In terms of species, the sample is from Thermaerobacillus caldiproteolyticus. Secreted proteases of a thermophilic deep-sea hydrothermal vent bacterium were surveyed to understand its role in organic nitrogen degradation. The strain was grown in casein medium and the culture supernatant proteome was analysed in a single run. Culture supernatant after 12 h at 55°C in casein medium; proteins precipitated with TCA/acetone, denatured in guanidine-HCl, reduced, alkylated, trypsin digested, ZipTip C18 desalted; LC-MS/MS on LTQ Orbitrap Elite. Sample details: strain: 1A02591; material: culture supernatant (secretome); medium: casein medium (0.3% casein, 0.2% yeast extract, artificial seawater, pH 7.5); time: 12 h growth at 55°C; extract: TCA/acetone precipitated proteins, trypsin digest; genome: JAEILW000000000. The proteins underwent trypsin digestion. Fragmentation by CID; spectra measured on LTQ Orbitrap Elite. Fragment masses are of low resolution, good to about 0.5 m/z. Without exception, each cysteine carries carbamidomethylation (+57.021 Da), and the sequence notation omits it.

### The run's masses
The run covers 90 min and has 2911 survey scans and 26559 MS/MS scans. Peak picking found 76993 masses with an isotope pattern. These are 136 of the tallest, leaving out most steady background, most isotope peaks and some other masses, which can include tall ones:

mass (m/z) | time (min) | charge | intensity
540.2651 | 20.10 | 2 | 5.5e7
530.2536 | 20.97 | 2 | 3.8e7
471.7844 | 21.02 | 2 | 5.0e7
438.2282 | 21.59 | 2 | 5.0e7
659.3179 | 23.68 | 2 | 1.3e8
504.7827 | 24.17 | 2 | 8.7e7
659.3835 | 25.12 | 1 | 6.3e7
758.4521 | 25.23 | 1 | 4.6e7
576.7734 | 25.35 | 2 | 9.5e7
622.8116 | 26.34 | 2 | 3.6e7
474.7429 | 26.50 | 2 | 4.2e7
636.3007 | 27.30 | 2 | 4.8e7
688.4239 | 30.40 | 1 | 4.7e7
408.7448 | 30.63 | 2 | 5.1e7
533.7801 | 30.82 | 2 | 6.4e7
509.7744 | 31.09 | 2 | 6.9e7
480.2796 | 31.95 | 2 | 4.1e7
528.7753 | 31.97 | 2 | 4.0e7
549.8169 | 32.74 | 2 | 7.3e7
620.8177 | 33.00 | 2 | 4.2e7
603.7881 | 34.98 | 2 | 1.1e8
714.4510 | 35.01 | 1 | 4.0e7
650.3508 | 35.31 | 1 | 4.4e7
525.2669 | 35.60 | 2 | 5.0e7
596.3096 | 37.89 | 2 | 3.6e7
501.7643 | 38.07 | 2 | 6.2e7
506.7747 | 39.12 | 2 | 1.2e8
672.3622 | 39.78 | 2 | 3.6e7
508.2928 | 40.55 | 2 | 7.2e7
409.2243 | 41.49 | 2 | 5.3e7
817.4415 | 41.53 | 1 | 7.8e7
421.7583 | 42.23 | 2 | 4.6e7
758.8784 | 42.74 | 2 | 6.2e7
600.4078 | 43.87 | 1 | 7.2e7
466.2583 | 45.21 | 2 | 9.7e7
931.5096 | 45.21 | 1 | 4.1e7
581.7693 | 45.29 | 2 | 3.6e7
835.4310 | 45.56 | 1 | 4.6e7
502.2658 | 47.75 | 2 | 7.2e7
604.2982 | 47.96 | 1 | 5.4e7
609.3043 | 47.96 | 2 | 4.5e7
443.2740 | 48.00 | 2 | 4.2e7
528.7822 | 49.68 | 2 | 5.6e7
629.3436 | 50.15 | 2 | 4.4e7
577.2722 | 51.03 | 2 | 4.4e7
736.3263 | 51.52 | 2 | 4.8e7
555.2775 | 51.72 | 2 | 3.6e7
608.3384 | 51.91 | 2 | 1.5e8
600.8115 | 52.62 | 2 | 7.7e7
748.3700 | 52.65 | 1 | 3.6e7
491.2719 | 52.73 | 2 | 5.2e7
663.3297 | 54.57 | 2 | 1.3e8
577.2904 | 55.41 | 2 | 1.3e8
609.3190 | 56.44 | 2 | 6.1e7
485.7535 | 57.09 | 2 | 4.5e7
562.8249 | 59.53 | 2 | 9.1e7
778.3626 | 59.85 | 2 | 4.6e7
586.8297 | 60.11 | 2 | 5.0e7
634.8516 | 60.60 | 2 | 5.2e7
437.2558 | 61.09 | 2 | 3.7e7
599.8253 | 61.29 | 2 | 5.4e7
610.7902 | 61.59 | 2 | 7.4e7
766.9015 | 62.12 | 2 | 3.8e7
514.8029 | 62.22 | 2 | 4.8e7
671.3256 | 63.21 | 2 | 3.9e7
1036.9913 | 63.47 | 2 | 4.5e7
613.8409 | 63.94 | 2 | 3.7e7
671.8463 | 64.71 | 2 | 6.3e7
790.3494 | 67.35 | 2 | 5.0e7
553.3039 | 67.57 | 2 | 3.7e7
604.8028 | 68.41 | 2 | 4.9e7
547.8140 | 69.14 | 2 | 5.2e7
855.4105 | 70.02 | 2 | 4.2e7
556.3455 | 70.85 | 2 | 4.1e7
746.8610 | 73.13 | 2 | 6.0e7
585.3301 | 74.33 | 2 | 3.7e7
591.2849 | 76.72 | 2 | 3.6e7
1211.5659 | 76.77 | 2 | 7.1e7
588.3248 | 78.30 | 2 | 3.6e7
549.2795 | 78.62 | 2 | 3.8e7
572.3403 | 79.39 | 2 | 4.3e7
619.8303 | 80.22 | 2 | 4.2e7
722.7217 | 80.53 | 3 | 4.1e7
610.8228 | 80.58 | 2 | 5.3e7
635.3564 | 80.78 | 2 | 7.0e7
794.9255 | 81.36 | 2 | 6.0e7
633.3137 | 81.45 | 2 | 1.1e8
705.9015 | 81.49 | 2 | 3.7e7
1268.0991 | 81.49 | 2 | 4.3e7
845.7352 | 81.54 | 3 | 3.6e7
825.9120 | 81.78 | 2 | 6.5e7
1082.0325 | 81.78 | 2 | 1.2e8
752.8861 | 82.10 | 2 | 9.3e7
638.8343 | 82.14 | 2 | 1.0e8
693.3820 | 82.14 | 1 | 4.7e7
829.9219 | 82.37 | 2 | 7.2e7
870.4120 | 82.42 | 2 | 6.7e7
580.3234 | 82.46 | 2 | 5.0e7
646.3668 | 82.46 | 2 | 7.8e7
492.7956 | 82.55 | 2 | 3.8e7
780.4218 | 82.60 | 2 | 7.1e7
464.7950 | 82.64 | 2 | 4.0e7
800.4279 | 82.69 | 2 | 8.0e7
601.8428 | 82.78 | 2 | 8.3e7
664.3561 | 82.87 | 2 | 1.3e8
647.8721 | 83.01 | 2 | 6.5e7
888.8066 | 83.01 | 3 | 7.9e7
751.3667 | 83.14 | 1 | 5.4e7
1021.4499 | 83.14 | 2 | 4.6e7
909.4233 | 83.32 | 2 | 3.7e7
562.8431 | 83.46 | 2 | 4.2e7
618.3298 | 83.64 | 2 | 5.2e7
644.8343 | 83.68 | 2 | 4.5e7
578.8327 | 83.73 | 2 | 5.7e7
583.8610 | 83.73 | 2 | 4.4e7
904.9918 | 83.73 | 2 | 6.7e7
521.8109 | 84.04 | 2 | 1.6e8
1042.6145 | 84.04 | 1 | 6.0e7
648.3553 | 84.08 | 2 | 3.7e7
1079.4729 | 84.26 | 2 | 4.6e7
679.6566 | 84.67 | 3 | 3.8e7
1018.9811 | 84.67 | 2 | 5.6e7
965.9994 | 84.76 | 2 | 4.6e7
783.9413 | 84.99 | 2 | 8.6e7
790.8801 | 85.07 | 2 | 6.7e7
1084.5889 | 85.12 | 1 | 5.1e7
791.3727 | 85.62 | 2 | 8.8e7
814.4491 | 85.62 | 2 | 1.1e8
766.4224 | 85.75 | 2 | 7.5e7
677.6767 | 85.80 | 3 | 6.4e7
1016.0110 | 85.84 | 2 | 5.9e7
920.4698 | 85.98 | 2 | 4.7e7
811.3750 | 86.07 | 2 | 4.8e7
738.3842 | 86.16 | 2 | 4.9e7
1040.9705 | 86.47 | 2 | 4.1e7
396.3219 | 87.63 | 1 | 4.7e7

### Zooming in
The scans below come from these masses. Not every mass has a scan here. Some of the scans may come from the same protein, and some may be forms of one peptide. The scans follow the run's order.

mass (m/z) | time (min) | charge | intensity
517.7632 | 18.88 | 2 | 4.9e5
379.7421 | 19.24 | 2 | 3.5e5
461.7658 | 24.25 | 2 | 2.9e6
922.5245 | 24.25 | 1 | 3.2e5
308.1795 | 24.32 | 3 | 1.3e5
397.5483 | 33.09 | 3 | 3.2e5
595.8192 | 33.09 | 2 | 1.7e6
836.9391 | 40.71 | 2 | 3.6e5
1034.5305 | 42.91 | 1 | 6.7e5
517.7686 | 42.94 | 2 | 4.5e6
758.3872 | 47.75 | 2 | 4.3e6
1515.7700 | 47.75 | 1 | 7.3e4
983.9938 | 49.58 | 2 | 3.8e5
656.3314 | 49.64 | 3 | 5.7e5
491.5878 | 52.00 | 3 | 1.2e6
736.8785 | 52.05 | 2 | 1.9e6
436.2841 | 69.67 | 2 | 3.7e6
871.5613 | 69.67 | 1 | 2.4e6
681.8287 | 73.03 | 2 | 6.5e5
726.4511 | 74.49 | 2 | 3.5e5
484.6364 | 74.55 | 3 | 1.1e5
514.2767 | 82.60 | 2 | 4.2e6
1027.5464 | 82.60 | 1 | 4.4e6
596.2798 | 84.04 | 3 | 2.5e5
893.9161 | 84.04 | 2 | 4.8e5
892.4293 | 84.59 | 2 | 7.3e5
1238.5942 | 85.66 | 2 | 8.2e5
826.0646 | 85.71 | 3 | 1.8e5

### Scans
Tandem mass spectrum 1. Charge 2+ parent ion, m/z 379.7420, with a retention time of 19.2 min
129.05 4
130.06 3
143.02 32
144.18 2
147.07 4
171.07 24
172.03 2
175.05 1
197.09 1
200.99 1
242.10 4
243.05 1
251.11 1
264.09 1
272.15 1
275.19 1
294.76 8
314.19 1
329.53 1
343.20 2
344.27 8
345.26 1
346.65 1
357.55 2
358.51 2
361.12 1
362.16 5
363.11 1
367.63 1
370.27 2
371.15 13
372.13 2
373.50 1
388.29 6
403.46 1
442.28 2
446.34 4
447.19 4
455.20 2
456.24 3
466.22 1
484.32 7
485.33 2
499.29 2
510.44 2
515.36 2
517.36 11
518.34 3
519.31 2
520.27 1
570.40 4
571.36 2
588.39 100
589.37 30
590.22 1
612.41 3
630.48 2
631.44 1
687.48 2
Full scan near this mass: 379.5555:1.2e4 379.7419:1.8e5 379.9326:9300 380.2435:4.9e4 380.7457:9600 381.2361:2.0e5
Sequences that fit:
1. AVAELKK 0.99
Peak assignments: 129.05: y1-H2O; 143.02: a2; 147.07: y1; 171.07: b2; 242.10: b3; 294.76: y5++; 344.27: y6++; 371.15: b4; 372.13: b4 isotope; 388.29: y3; 456.24: a5; 484.32: b5; 485.33: b5 isotope; 517.36: y4; 518.34: y4 isotope; 570.40: y5-H2O; 588.39: y5; 589.37: y5 isotope; 612.41: b6

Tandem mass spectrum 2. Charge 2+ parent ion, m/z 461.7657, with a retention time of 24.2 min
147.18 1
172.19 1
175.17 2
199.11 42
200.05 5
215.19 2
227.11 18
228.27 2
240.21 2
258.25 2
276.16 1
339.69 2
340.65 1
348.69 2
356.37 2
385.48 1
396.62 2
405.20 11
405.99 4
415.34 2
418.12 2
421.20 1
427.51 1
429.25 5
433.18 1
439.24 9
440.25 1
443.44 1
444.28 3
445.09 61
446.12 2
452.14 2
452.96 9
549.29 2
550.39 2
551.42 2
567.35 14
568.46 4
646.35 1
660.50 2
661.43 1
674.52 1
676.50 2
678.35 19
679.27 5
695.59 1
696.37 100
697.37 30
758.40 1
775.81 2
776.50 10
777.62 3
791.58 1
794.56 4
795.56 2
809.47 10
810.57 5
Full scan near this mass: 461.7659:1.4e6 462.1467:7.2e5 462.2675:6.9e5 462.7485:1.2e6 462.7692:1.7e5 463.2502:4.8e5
Sequences that fit:
1. LIEKYEK 0.98
Peak assignments: 199.11: a2; 227.11: b2; 356.37: b3; 405.20: y6++; 439.24: y3; 440.25: y3 isotope; 452.96: precursor-H2O++; 550.39: y4-NH3; 567.35: y4; 568.46: y4 isotope; 678.35: y5-H2O; 696.37: y5; 697.37: y5 isotope; 776.50: b6; 777.62: b6 isotope; 809.47: y6; 810.57: y6 isotope

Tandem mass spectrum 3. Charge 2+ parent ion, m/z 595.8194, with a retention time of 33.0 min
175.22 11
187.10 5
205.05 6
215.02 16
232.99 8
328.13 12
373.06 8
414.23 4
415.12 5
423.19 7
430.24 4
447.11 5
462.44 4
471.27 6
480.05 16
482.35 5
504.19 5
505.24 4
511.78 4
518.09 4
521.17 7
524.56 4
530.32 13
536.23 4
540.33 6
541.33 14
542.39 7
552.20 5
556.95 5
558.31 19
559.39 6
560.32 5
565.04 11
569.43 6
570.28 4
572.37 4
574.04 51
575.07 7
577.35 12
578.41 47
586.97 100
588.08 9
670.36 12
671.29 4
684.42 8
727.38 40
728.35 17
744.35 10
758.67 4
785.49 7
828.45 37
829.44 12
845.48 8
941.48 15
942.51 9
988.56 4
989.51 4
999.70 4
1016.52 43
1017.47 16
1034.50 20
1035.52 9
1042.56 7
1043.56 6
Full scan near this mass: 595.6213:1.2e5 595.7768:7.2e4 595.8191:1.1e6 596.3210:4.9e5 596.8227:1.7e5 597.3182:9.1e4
Sequences that fit:
1. MTLTGEQVRR 0.99
Peak assignments: 175.22: y1; 205.05: a2; 215.02: b2-H2O; 232.99: b2; 328.13: b3-H2O; 423.19: y7++; 430.24: y3; 447.11: b4; 480.05: y8++; 504.19: b5; 530.32: y9++; 540.33: y4-H2O; 541.33: y4-NH3; 558.31: y4; 559.39: y4 isotope; 586.97: precursor-H2O++; 670.36: y5-NH3; 671.29: y5-NH3 isotope; 727.38: y6-NH3; 728.35: y6-NH3 isotope; 744.35: y6; 828.45: y7-NH3; 829.44: y7-NH3 isotope; 845.48: y7; 941.48: y8-NH3; 942.51: y8-NH3 isotope; 1016.52: b9; 1017.47: b9 isotope; 1042.56: y9-NH3

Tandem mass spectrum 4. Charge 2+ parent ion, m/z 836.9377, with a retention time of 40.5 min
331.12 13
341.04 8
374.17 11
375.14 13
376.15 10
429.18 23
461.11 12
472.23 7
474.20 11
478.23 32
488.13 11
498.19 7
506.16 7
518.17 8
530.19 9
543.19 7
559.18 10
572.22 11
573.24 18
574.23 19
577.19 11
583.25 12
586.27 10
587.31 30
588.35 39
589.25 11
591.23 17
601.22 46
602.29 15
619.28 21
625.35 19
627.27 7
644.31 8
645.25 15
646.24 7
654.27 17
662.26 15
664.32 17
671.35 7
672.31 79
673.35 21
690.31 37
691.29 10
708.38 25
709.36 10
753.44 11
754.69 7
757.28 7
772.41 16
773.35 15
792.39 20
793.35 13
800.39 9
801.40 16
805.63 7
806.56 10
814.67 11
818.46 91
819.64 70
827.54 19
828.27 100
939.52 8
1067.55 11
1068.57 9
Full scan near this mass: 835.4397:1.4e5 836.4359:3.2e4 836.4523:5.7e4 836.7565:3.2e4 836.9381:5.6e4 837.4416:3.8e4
Sequences that fit:
1. RLLNQQWQSNQTR picked at isotope +1 0.98
Peak assignments: 518.17: y4; 587.31: y5-H2O; 588.35: y9++; 625.35: b5; 753.44: b6; 827.54: precursor-H2O++; 828.27: precursor-NH3++; 939.52: b7; 1067.55: b8; 1068.57: b8 isotope

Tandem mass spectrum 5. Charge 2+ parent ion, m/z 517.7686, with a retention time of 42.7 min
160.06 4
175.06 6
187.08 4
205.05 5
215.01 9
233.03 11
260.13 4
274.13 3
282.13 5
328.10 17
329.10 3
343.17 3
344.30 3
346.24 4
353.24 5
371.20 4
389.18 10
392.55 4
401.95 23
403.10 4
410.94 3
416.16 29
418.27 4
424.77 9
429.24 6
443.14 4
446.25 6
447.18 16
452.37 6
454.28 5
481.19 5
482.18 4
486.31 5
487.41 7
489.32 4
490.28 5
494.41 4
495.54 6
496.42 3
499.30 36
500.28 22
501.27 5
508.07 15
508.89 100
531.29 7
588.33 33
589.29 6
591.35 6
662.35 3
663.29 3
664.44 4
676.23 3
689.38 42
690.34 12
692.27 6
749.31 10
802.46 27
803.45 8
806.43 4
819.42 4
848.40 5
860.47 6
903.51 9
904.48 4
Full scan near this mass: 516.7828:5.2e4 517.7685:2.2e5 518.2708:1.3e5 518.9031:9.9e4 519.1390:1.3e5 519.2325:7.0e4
Relative to scan 3, the neutral mass is about 156.10 Da lighter. Recurring here: that scan's b2, b4 and y1. Shifted by that mass, divided by the ion's charge: scan 3's b9 to 860.47 (b8 here), y3 to 274.13 (y2 here), y6 to 588.33 (y5 here), y7 to 689.38 (y6 here), y8++ to 401.95 (y7++ here).
Sequences that fit:
1. MTLTGEQVR 0.99
Peak assignments: 175.06: y1; 205.05: a2; 215.01: b2-H2O; 233.03: b2; 274.13: y2; 328.10: b3-H2O; 346.24: b3; 401.95: y7++; 429.24: b4-H2O; 447.18: b4; 486.31: b5-H2O; 508.89: precursor-H2O++; 531.29: y4; 588.33: y5; 589.29: y5 isotope; 689.38: y6; 690.34: y6 isotope; 802.46: y7; 803.45: y7 isotope; 860.47: b8; 903.51: y8; 904.48: y8 isotope

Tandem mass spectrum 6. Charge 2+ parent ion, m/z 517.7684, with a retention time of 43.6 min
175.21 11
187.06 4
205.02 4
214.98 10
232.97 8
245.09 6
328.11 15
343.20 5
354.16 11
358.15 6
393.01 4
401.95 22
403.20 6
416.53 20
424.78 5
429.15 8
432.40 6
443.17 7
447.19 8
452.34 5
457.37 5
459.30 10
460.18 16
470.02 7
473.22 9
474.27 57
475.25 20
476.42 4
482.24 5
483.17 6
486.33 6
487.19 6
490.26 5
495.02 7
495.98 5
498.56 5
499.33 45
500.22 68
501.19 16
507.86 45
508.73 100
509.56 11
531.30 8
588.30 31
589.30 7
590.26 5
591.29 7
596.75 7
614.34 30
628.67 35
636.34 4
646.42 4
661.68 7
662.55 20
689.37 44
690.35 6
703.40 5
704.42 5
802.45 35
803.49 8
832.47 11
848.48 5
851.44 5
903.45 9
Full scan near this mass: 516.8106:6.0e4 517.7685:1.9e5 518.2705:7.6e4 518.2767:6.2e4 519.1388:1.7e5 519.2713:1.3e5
The same precursor as scan 5. The peaks in common include scan 5's b4, y1, y4, y5, y6, y7, y7++ and y8.
Sequences that fit:
1. MTLTGEQVR 0.99
Peak assignments: 175.21: y1; 205.02: a2; 214.98: b2-H2O; 232.97: b2; 328.11: b3-H2O; 401.95: y7++; 429.15: b4-H2O; 447.19: b4; 452.34: y8++; 486.33: b5-H2O; 508.73: precursor-H2O++; 531.30: y4; 588.30: y5; 589.30: y5 isotope; 689.37: y6; 690.35: y6 isotope; 802.45: y7; 803.49: y7 isotope; 903.45: y8

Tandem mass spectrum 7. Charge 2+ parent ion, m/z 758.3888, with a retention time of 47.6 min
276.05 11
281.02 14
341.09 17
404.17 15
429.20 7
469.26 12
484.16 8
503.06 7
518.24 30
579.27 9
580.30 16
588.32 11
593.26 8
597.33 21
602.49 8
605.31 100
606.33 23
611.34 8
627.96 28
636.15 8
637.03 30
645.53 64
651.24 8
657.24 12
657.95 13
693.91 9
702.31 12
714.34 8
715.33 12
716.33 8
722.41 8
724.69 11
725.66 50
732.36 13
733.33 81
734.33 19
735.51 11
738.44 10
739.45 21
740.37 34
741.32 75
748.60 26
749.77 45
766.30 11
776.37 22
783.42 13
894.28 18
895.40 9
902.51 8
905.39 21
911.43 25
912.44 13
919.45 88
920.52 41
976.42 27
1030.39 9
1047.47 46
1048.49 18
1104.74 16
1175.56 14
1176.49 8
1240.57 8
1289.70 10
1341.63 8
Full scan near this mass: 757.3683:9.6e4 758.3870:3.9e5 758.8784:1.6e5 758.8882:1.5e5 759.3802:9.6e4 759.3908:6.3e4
Sequences that fit:
1. LLNQQWQSNQTR 0.99
Peak assignments: 276.05: y2; 341.09: b3; 404.17: y3; 469.26: b4; 518.24: y4; 579.27: b5-H2O; 580.30: b5-NH3; 588.32: y9++ or y5-NH3; 597.33: b5; 605.31: y5; 606.33: y5 isotope; 636.15: y10-H2O++; 645.53: y10++; 715.33: y6-H2O; 733.33: y6; 734.33: y6 isotope; 749.77: precursor-H2O++; 766.30: b6-NH3; 783.42: b6; 911.43: b7; 912.44: b7 isotope; 919.45: y7; 920.52: y7 isotope; 1047.47: y8; 1048.49: y8 isotope; 1175.56: y9; 1176.49: y9 isotope; 1240.57: b10; 1289.70: y10; 1341.63: b11

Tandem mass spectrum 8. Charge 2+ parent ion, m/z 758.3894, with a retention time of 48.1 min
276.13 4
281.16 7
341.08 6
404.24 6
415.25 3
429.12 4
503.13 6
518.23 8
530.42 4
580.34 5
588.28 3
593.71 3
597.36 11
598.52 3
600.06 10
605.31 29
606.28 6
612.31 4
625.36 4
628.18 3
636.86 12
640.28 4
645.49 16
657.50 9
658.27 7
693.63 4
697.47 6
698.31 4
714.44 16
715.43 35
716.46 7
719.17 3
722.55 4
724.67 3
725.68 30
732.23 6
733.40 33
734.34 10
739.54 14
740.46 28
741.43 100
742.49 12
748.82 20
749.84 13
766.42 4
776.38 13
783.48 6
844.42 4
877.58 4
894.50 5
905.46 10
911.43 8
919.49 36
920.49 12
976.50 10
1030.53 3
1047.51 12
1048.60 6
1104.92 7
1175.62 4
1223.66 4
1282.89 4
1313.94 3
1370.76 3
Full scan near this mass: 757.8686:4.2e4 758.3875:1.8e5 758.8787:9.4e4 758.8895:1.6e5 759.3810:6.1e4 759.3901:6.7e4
Same precursor as scan 7. Recurring here: scan 7's y3, y4, y5, y6, y7, y8, y9 and y10++.
Sequences that fit:
1. LLNQQWQSNQTR 0.99
Peak assignments: 276.13: y2; 341.08: b3; 404.24: y3; 518.23: y4; 580.34: b5-NH3; 597.36: b5; 598.52: b5 isotope; 605.31: y5; 606.28: y5 isotope; 645.49: y10++; 733.40: y6; 734.34: y6 isotope; 766.42: b6-NH3; 783.48: b6; 894.50: b7-NH3; 911.43: b7; 919.49: y7; 920.49: y7 isotope; 1030.53: y8-NH3; 1047.51: y8; 1048.60: y8 isotope; 1175.62: y9; 1223.66: b10-NH3

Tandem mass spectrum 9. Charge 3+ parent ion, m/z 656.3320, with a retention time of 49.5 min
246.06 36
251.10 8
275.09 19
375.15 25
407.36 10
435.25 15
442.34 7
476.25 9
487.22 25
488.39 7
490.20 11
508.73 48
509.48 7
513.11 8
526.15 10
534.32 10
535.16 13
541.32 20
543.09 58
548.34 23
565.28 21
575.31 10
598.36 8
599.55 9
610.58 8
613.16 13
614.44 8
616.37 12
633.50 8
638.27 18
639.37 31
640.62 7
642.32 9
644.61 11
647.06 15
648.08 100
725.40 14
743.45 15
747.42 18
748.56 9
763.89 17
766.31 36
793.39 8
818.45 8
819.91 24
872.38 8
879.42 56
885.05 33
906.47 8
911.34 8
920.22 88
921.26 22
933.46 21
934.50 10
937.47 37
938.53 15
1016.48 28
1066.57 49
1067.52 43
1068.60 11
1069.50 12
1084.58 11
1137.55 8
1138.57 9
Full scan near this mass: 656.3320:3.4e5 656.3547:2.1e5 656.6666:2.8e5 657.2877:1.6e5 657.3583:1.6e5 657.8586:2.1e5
Sequences that fit:
1. KAEIVTTYQDAMEPDKK 0.99
Peak assignments: 275.09: y2; 442.34: b4; 487.22: y4; 488.39: y4 isotope; 508.73: b9-H2O++; 541.32: b5; 575.31: b10++; 598.36: y5-H2O; 613.16: y10++; 616.37: y5; 642.32: b6; 725.40: b7-H2O; 743.45: b7; 747.42: y6; 748.56: y6 isotope; 818.45: y7; 819.91: y14++; 906.47: b8; 920.22: y16++; 933.46: y8; 934.50: y8 isotope

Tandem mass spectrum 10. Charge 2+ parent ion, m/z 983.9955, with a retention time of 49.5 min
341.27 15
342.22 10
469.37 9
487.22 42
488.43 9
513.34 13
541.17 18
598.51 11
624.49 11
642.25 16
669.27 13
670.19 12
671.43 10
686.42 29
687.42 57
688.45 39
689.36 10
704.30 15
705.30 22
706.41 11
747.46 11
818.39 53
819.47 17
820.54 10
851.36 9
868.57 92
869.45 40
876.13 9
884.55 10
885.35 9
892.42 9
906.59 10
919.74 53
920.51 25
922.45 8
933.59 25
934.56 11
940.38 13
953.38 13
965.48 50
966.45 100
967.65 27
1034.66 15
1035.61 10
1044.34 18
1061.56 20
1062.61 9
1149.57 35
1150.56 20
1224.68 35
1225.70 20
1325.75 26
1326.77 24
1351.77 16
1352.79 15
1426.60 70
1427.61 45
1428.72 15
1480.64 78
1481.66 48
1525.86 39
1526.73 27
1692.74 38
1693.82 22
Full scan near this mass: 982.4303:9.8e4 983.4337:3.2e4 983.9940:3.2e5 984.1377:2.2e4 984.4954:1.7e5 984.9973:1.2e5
Same neutral mass as scan 9, in a different charge state and at about the same time. Shared peaks include that scan's b5, b6, b8, y4, y6, y7, y8 and y16++.
Sequences that fit:
1. KAEIVTTYQDAMEPDKK 0.99
Peak assignments: 487.22: y4; 513.34: a5; 541.17: b5; 624.49: b6-H2O; 642.25: b6; 747.46: y6; 818.39: y7; 819.47: y7 isotope; 884.55: y15++; 906.59: b8; 919.74: y16++; 933.59: y8; 934.56: y8 isotope; 1034.66: b9; 1035.61: b9 isotope; 1061.56: y9; 1062.61: y9 isotope; 1149.57: b10; 1150.56: b10 isotope; 1224.68: y10; 1225.70: y10 isotope; 1325.75: y11; 1326.77: y11 isotope; 1351.77: b12; 1352.79: b12 isotope; 1426.60: y12; 1427.61: y12 isotope; 1480.64: b13; 1481.66: b13 isotope; 1525.86: y13; 1526.73: y13 isotope; 1692.74: b15; 1693.82: b15 isotope

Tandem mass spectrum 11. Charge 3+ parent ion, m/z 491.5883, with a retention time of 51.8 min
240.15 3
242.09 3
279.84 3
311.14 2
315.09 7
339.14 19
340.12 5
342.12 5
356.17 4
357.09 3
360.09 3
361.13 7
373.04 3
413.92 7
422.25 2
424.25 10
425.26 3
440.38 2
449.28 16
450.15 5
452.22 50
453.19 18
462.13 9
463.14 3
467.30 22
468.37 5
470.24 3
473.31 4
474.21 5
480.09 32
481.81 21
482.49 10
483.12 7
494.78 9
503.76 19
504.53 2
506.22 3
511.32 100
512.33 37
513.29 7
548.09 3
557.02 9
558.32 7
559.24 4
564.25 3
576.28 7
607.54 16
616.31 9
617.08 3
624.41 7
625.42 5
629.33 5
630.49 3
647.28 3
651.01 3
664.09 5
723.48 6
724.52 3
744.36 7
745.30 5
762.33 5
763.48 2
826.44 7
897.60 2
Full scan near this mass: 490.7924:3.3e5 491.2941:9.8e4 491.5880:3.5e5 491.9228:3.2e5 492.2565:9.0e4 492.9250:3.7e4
Sequences that fit:
1. KLPQPFDANTEGR 0.99
Peak assignments: 242.09: b2; 339.14: b3; 356.17: b6++; 361.13: y3; 449.28: b4-H2O or b8++; 462.13: y4; 463.14: y4 isotope; 467.30: b4; 468.37: b4 isotope; 494.78: y9-H2O++; 503.76: y9++; 506.22: b9++; 557.02: b10++; 564.25: b5; 576.28: y5; 616.31: y11++; 647.28: y6; 762.33: y7; 763.48: y7 isotope; 826.44: b7; 897.60: b8

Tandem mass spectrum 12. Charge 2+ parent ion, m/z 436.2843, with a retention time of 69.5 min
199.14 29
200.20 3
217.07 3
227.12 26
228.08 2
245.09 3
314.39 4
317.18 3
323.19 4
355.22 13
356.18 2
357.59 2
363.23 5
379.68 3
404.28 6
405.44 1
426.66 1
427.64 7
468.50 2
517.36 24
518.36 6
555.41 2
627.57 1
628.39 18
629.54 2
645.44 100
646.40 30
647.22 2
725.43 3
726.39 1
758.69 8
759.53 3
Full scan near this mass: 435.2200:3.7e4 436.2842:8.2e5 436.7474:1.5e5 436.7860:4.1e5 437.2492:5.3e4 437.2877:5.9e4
Sequences that fit:
1. ILQISGLK 0.99
Peak assignments: 199.14: a2; 227.12: b2; 317.18: y3; 323.19: y6++; 355.22: b3; 356.18: b3 isotope; 379.68: y7++; 404.28: y4; 405.44: y4 isotope; 468.50: b4; 517.36: y5; 518.36: y5 isotope; 555.41: b5; 628.39: y6-NH3; 629.54: y6-NH3 isotope; 645.44: y6; 646.40: y6 isotope; 725.43: b7; 726.39: b7 isotope; 758.69: y7; 759.53: y7 isotope

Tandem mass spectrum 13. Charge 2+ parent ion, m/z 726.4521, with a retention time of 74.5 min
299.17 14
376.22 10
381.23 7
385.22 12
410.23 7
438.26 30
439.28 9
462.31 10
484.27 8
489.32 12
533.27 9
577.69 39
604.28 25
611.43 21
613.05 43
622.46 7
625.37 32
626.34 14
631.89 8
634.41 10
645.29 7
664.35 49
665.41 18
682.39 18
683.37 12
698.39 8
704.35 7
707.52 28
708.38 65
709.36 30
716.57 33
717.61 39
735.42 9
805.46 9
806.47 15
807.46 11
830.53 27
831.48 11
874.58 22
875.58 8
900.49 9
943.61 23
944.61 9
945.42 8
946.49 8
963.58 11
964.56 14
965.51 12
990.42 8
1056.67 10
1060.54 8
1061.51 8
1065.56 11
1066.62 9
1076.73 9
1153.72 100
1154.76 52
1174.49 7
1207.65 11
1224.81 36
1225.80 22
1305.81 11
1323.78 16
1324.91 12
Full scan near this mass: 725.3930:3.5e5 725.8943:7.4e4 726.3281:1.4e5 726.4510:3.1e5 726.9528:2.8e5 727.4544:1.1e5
Sequences that fit:
1. KVAPIINQVIGTAK 0.99
Peak assignments: 299.17: b3; 376.22: y4; 489.32: y5; 577.69: y11++; 613.05: y12++; 622.46: b6; 716.57: y7; 717.61: precursor-H2O++; 830.53: y8; 831.48: y8 isotope; 943.61: y9; 944.61: y9 isotope; 963.58: b9; 1056.67: y10; 1076.73: b10; 1153.72: y11; 1154.76: y11 isotope; 1224.81: y12; 1225.80: y12 isotope; 1305.81: b13; 1323.78: y13; 1324.91: y13 isotope

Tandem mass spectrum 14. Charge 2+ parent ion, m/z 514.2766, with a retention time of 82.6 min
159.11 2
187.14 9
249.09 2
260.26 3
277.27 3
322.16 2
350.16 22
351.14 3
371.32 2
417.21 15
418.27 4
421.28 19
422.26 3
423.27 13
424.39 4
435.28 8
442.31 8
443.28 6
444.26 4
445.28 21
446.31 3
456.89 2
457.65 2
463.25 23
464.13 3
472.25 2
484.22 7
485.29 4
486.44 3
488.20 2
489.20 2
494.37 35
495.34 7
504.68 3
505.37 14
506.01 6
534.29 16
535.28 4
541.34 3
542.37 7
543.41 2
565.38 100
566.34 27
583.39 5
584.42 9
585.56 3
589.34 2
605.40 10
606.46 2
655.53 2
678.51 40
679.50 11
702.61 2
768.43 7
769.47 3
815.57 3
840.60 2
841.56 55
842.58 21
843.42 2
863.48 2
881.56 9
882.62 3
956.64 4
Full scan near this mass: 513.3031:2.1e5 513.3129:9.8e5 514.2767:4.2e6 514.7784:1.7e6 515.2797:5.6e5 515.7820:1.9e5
Sequences that fit:
1. ADYLAAYLK 0.99
Peak assignments: 159.11: a2; 187.14: b2; 260.26: y2; 322.16: a3; 350.16: b3; 351.14: b3 isotope; 421.28: y7++; 423.27: y3; 424.39: y3 isotope; 435.28: a4; 445.28: b4-H2O; 446.31: b4-H2O isotope; 463.25: b4; 464.13: b4 isotope; 494.37: y4; 495.34: y4 isotope; 505.37: precursor-H2O++; 534.29: b5; 535.28: b5 isotope; 565.38: y5; 566.34: y5 isotope; 605.40: b6; 606.46: b6 isotope; 678.51: y6; 679.50: y6 isotope; 768.43: b7; 769.47: b7 isotope; 841.56: y7; 842.58: y7 isotope; 863.48: b8-H2O; 881.56: b8; 882.62: b8 isotope; 956.64: y8

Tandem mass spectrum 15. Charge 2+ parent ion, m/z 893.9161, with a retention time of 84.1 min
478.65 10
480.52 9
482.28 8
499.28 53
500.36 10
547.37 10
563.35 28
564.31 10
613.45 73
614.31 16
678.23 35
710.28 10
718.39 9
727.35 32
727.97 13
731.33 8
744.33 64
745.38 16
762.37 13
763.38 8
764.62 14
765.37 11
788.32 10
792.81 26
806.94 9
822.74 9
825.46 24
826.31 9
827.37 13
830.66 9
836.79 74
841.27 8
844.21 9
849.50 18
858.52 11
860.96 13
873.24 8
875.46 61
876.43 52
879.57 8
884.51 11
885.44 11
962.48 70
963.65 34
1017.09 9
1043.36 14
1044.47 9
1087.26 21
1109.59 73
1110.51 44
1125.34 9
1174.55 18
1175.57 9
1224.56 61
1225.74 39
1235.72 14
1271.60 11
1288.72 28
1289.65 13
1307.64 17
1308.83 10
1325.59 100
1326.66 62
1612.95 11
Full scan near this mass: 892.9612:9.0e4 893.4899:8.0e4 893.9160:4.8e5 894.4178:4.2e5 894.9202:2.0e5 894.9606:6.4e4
Sequences that fit:
1. DSMKTDFAFMNPGGIR 0.99
Peak assignments: 499.28: y5; 500.36: y5 isotope; 563.35: b5; 564.31: b5 isotope; 613.45: y6; 614.31: y6 isotope; 678.23: b6; 727.35: y13++; 744.33: y7; 745.38: y7 isotope; 792.81: y14++; 825.46: b7; 826.31: b7 isotope; 836.79: y15++; 962.48: y9; 963.65: y9 isotope; 1043.36: b9; 1044.47: b9 isotope; 1109.59: y10; 1110.51: y10 isotope; 1174.55: b10; 1175.57: b10 isotope; 1224.56: y11; 1225.74: y11 isotope; 1271.60: b11-NH3; 1288.72: b11; 1289.65: b11 isotope; 1307.64: y12-H2O; 1308.83: y12-H2O isotope; 1325.59: y12; 1326.66: y12 isotope

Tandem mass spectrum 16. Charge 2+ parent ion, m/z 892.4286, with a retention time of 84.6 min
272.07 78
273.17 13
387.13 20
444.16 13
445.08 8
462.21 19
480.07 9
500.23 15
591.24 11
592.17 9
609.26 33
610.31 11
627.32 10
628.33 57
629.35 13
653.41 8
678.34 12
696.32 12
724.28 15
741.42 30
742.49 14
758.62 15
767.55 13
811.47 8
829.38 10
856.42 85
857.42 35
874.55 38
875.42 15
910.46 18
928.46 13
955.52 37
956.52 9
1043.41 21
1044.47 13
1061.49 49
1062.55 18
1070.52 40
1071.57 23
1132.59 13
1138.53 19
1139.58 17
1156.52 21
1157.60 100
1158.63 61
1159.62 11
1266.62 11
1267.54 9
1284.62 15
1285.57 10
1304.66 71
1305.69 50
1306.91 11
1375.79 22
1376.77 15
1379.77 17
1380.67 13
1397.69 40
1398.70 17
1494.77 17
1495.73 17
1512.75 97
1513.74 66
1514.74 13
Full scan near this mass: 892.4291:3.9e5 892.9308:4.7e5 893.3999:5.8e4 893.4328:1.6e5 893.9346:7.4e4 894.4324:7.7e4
Sequences that fit:
1. SYGTAFSDVDLQIDPR 0.99
Peak assignments: 272.07: y2; 387.13: y3; 462.21: b5-H2O; 480.07: b5; 500.23: y4; 609.26: b6-H2O; 627.32: b6; 628.33: y5; 629.35: y5 isotope; 696.32: b7-H2O; 741.42: y6; 742.49: y6 isotope; 767.55: y14++; 829.38: b8; 856.42: y7; 857.42: y7 isotope; 910.46: b9-H2O; 928.46: b9; 955.52: y8; 956.52: y8 isotope; 1043.41: b10; 1044.47: b10 isotope; 1070.52: y9; 1071.57: y9 isotope; 1138.53: b11-H2O; 1156.52: b11; 1157.60: y10; 1158.63: y10 isotope; 1266.62: b12-H2O; 1284.62: b12; 1285.57: b12 isotope; 1304.66: y11; 1305.69: y11 isotope; 1375.79: y12; 1376.77: y12 isotope; 1397.69: b13; 1398.70: b13 isotope; 1494.77: b14-H2O; 1495.73: b14-H2O isotope; 1512.75: b14; 1513.74: b14 isotope

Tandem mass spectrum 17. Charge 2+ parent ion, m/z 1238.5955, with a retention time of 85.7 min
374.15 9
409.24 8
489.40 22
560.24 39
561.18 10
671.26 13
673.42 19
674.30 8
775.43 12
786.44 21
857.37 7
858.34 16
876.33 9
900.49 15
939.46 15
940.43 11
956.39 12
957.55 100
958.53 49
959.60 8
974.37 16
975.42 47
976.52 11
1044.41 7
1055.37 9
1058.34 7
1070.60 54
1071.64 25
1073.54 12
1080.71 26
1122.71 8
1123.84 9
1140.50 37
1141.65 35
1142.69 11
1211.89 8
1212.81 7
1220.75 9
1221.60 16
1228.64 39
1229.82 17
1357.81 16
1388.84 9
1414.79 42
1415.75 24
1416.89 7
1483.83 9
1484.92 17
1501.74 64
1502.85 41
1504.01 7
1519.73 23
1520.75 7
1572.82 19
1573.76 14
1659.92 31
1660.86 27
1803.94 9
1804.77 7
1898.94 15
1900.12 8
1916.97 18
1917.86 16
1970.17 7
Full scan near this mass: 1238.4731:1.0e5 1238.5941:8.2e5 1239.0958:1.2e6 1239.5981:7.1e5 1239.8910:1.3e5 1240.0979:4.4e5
Sequences that fit:
1. ETITDEQSASGESALGNLIADAQR 0.99
Peak assignments: 374.15: y3; 489.40: y4; 560.24: b5 or y5; 671.26: b6-H2O; 673.42: y6; 674.30: y6 isotope; 786.44: y7; 876.33: a8; 900.49: y8; 939.46: y9-H2O; 940.43: y9-H2O isotope; 957.55: y9; 958.53: y9 isotope; 975.42: b9; 976.52: b9 isotope; 1044.41: b10-H2O; 1070.60: y10; 1071.64: y10 isotope; 1123.84: y22++; 1228.64: y12; 1357.81: y13; 1414.79: y14; 1415.75: y14 isotope; 1483.83: y15-H2O; 1501.74: y15; 1502.85: y15 isotope; 1519.73: b15; 1520.75: b15 isotope; 1572.82: y16; 1573.76: y16 isotope; 1659.92: y17; 1660.86: y17 isotope; 1803.94: b18; 1804.77: b18 isotope; 1898.94: b19-H2O or y19-H2O; 1916.97: y19 or b19

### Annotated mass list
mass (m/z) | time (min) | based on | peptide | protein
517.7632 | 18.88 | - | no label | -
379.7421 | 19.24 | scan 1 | AVAELKK | 5'-nucleotidase (A0A7W0C0T8)
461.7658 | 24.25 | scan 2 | LIEKYEK | 5'-nucleotidase (A0A7W0C0T8)
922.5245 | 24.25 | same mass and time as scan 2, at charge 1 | LIEKYEK | 5'-nucleotidase (A0A7W0C0T8)
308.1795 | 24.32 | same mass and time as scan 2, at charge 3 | LIEKYEK | 5'-nucleotidase (A0A7W0C0T8)
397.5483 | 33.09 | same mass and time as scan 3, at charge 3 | MTLTGEQVRR | 5'-nucleotidase (A0A7W0C0T8)
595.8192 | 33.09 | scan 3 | MTLTGEQVRR | 5'-nucleotidase (A0A7W0C0T8)
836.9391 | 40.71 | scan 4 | RLLNQQWQSNQTR picked at isotope +1 | 5'-nucleotidase (A0A7W0C0T8)
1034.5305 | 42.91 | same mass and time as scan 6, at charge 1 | MTLTGEQVR | 5'-nucleotidase (A0A7W0C0T8)
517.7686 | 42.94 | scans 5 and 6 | MTLTGEQVR | 5'-nucleotidase (A0A7W0C0T8)
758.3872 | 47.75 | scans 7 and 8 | LLNQQWQSNQTR | 5'-nucleotidase (A0A7W0C0T8)
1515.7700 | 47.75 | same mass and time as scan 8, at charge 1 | LLNQQWQSNQTR | 5'-nucleotidase (A0A7W0C0T8)
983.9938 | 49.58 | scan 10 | KAEIVTTYQDAMEPDKK | 5'-nucleotidase (A0A7W0C0T8)
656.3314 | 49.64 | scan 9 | KAEIVTTYQDAMEPDKK | 5'-nucleotidase (A0A7W0C0T8)
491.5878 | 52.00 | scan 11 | KLPQPFDANTEGR | 5'-nucleotidase (A0A7W0C0T8)
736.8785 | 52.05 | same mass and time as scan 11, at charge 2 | KLPQPFDANTEGR | 5'-nucleotidase (A0A7W0C0T8)
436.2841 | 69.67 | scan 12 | ILQISGLK | 5'-nucleotidase (A0A7W0C0T8)
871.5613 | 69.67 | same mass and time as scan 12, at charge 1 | ILQISGLK | 5'-nucleotidase (A0A7W0C0T8)
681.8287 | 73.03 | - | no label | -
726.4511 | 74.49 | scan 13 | KVAPIINQVIGTAK | 5'-nucleotidase (A0A7W0C0T8)
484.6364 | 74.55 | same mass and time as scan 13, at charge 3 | KVAPIINQVIGTAK | 5'-nucleotidase (A0A7W0C0T8)
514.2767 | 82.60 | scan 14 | ADYLAAYLK | 5'-nucleotidase (A0A7W0C0T8)
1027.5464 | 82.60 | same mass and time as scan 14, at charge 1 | ADYLAAYLK | 5'-nucleotidase (A0A7W0C0T8)
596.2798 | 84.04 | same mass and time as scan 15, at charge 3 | DSMKTDFAFMNPGGIR | 5'-nucleotidase (A0A7W0C0T8)
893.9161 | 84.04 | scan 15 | DSMKTDFAFMNPGGIR | 5'-nucleotidase (A0A7W0C0T8)
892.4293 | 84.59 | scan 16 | SYGTAFSDVDLQIDPR | 5'-nucleotidase (A0A7W0C0T8)
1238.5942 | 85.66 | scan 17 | ETITDEQSASGESALGNLIADAQR | 5'-nucleotidase (A0A7W0C0T8)
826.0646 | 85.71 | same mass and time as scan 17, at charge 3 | ETITDEQSASGESALGNLIADAQR | 5'-nucleotidase (A0A7W0C0T8)

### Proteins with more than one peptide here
- Scans 1, 2, 3, 4, 5, 6, 7, 8, 9, 10, 11, 12, 13, 14, 15, 16 and 17: 14 peptides of 5'-nucleotidase (HNR31_002653, A0A7W0C0T8, Thermaerobacillus caldiproteolyticus). These scans cover residues 77-85, 228-234, 298-313, 321-337, 341-401, 427-456 and 526-538 of its 543 residues.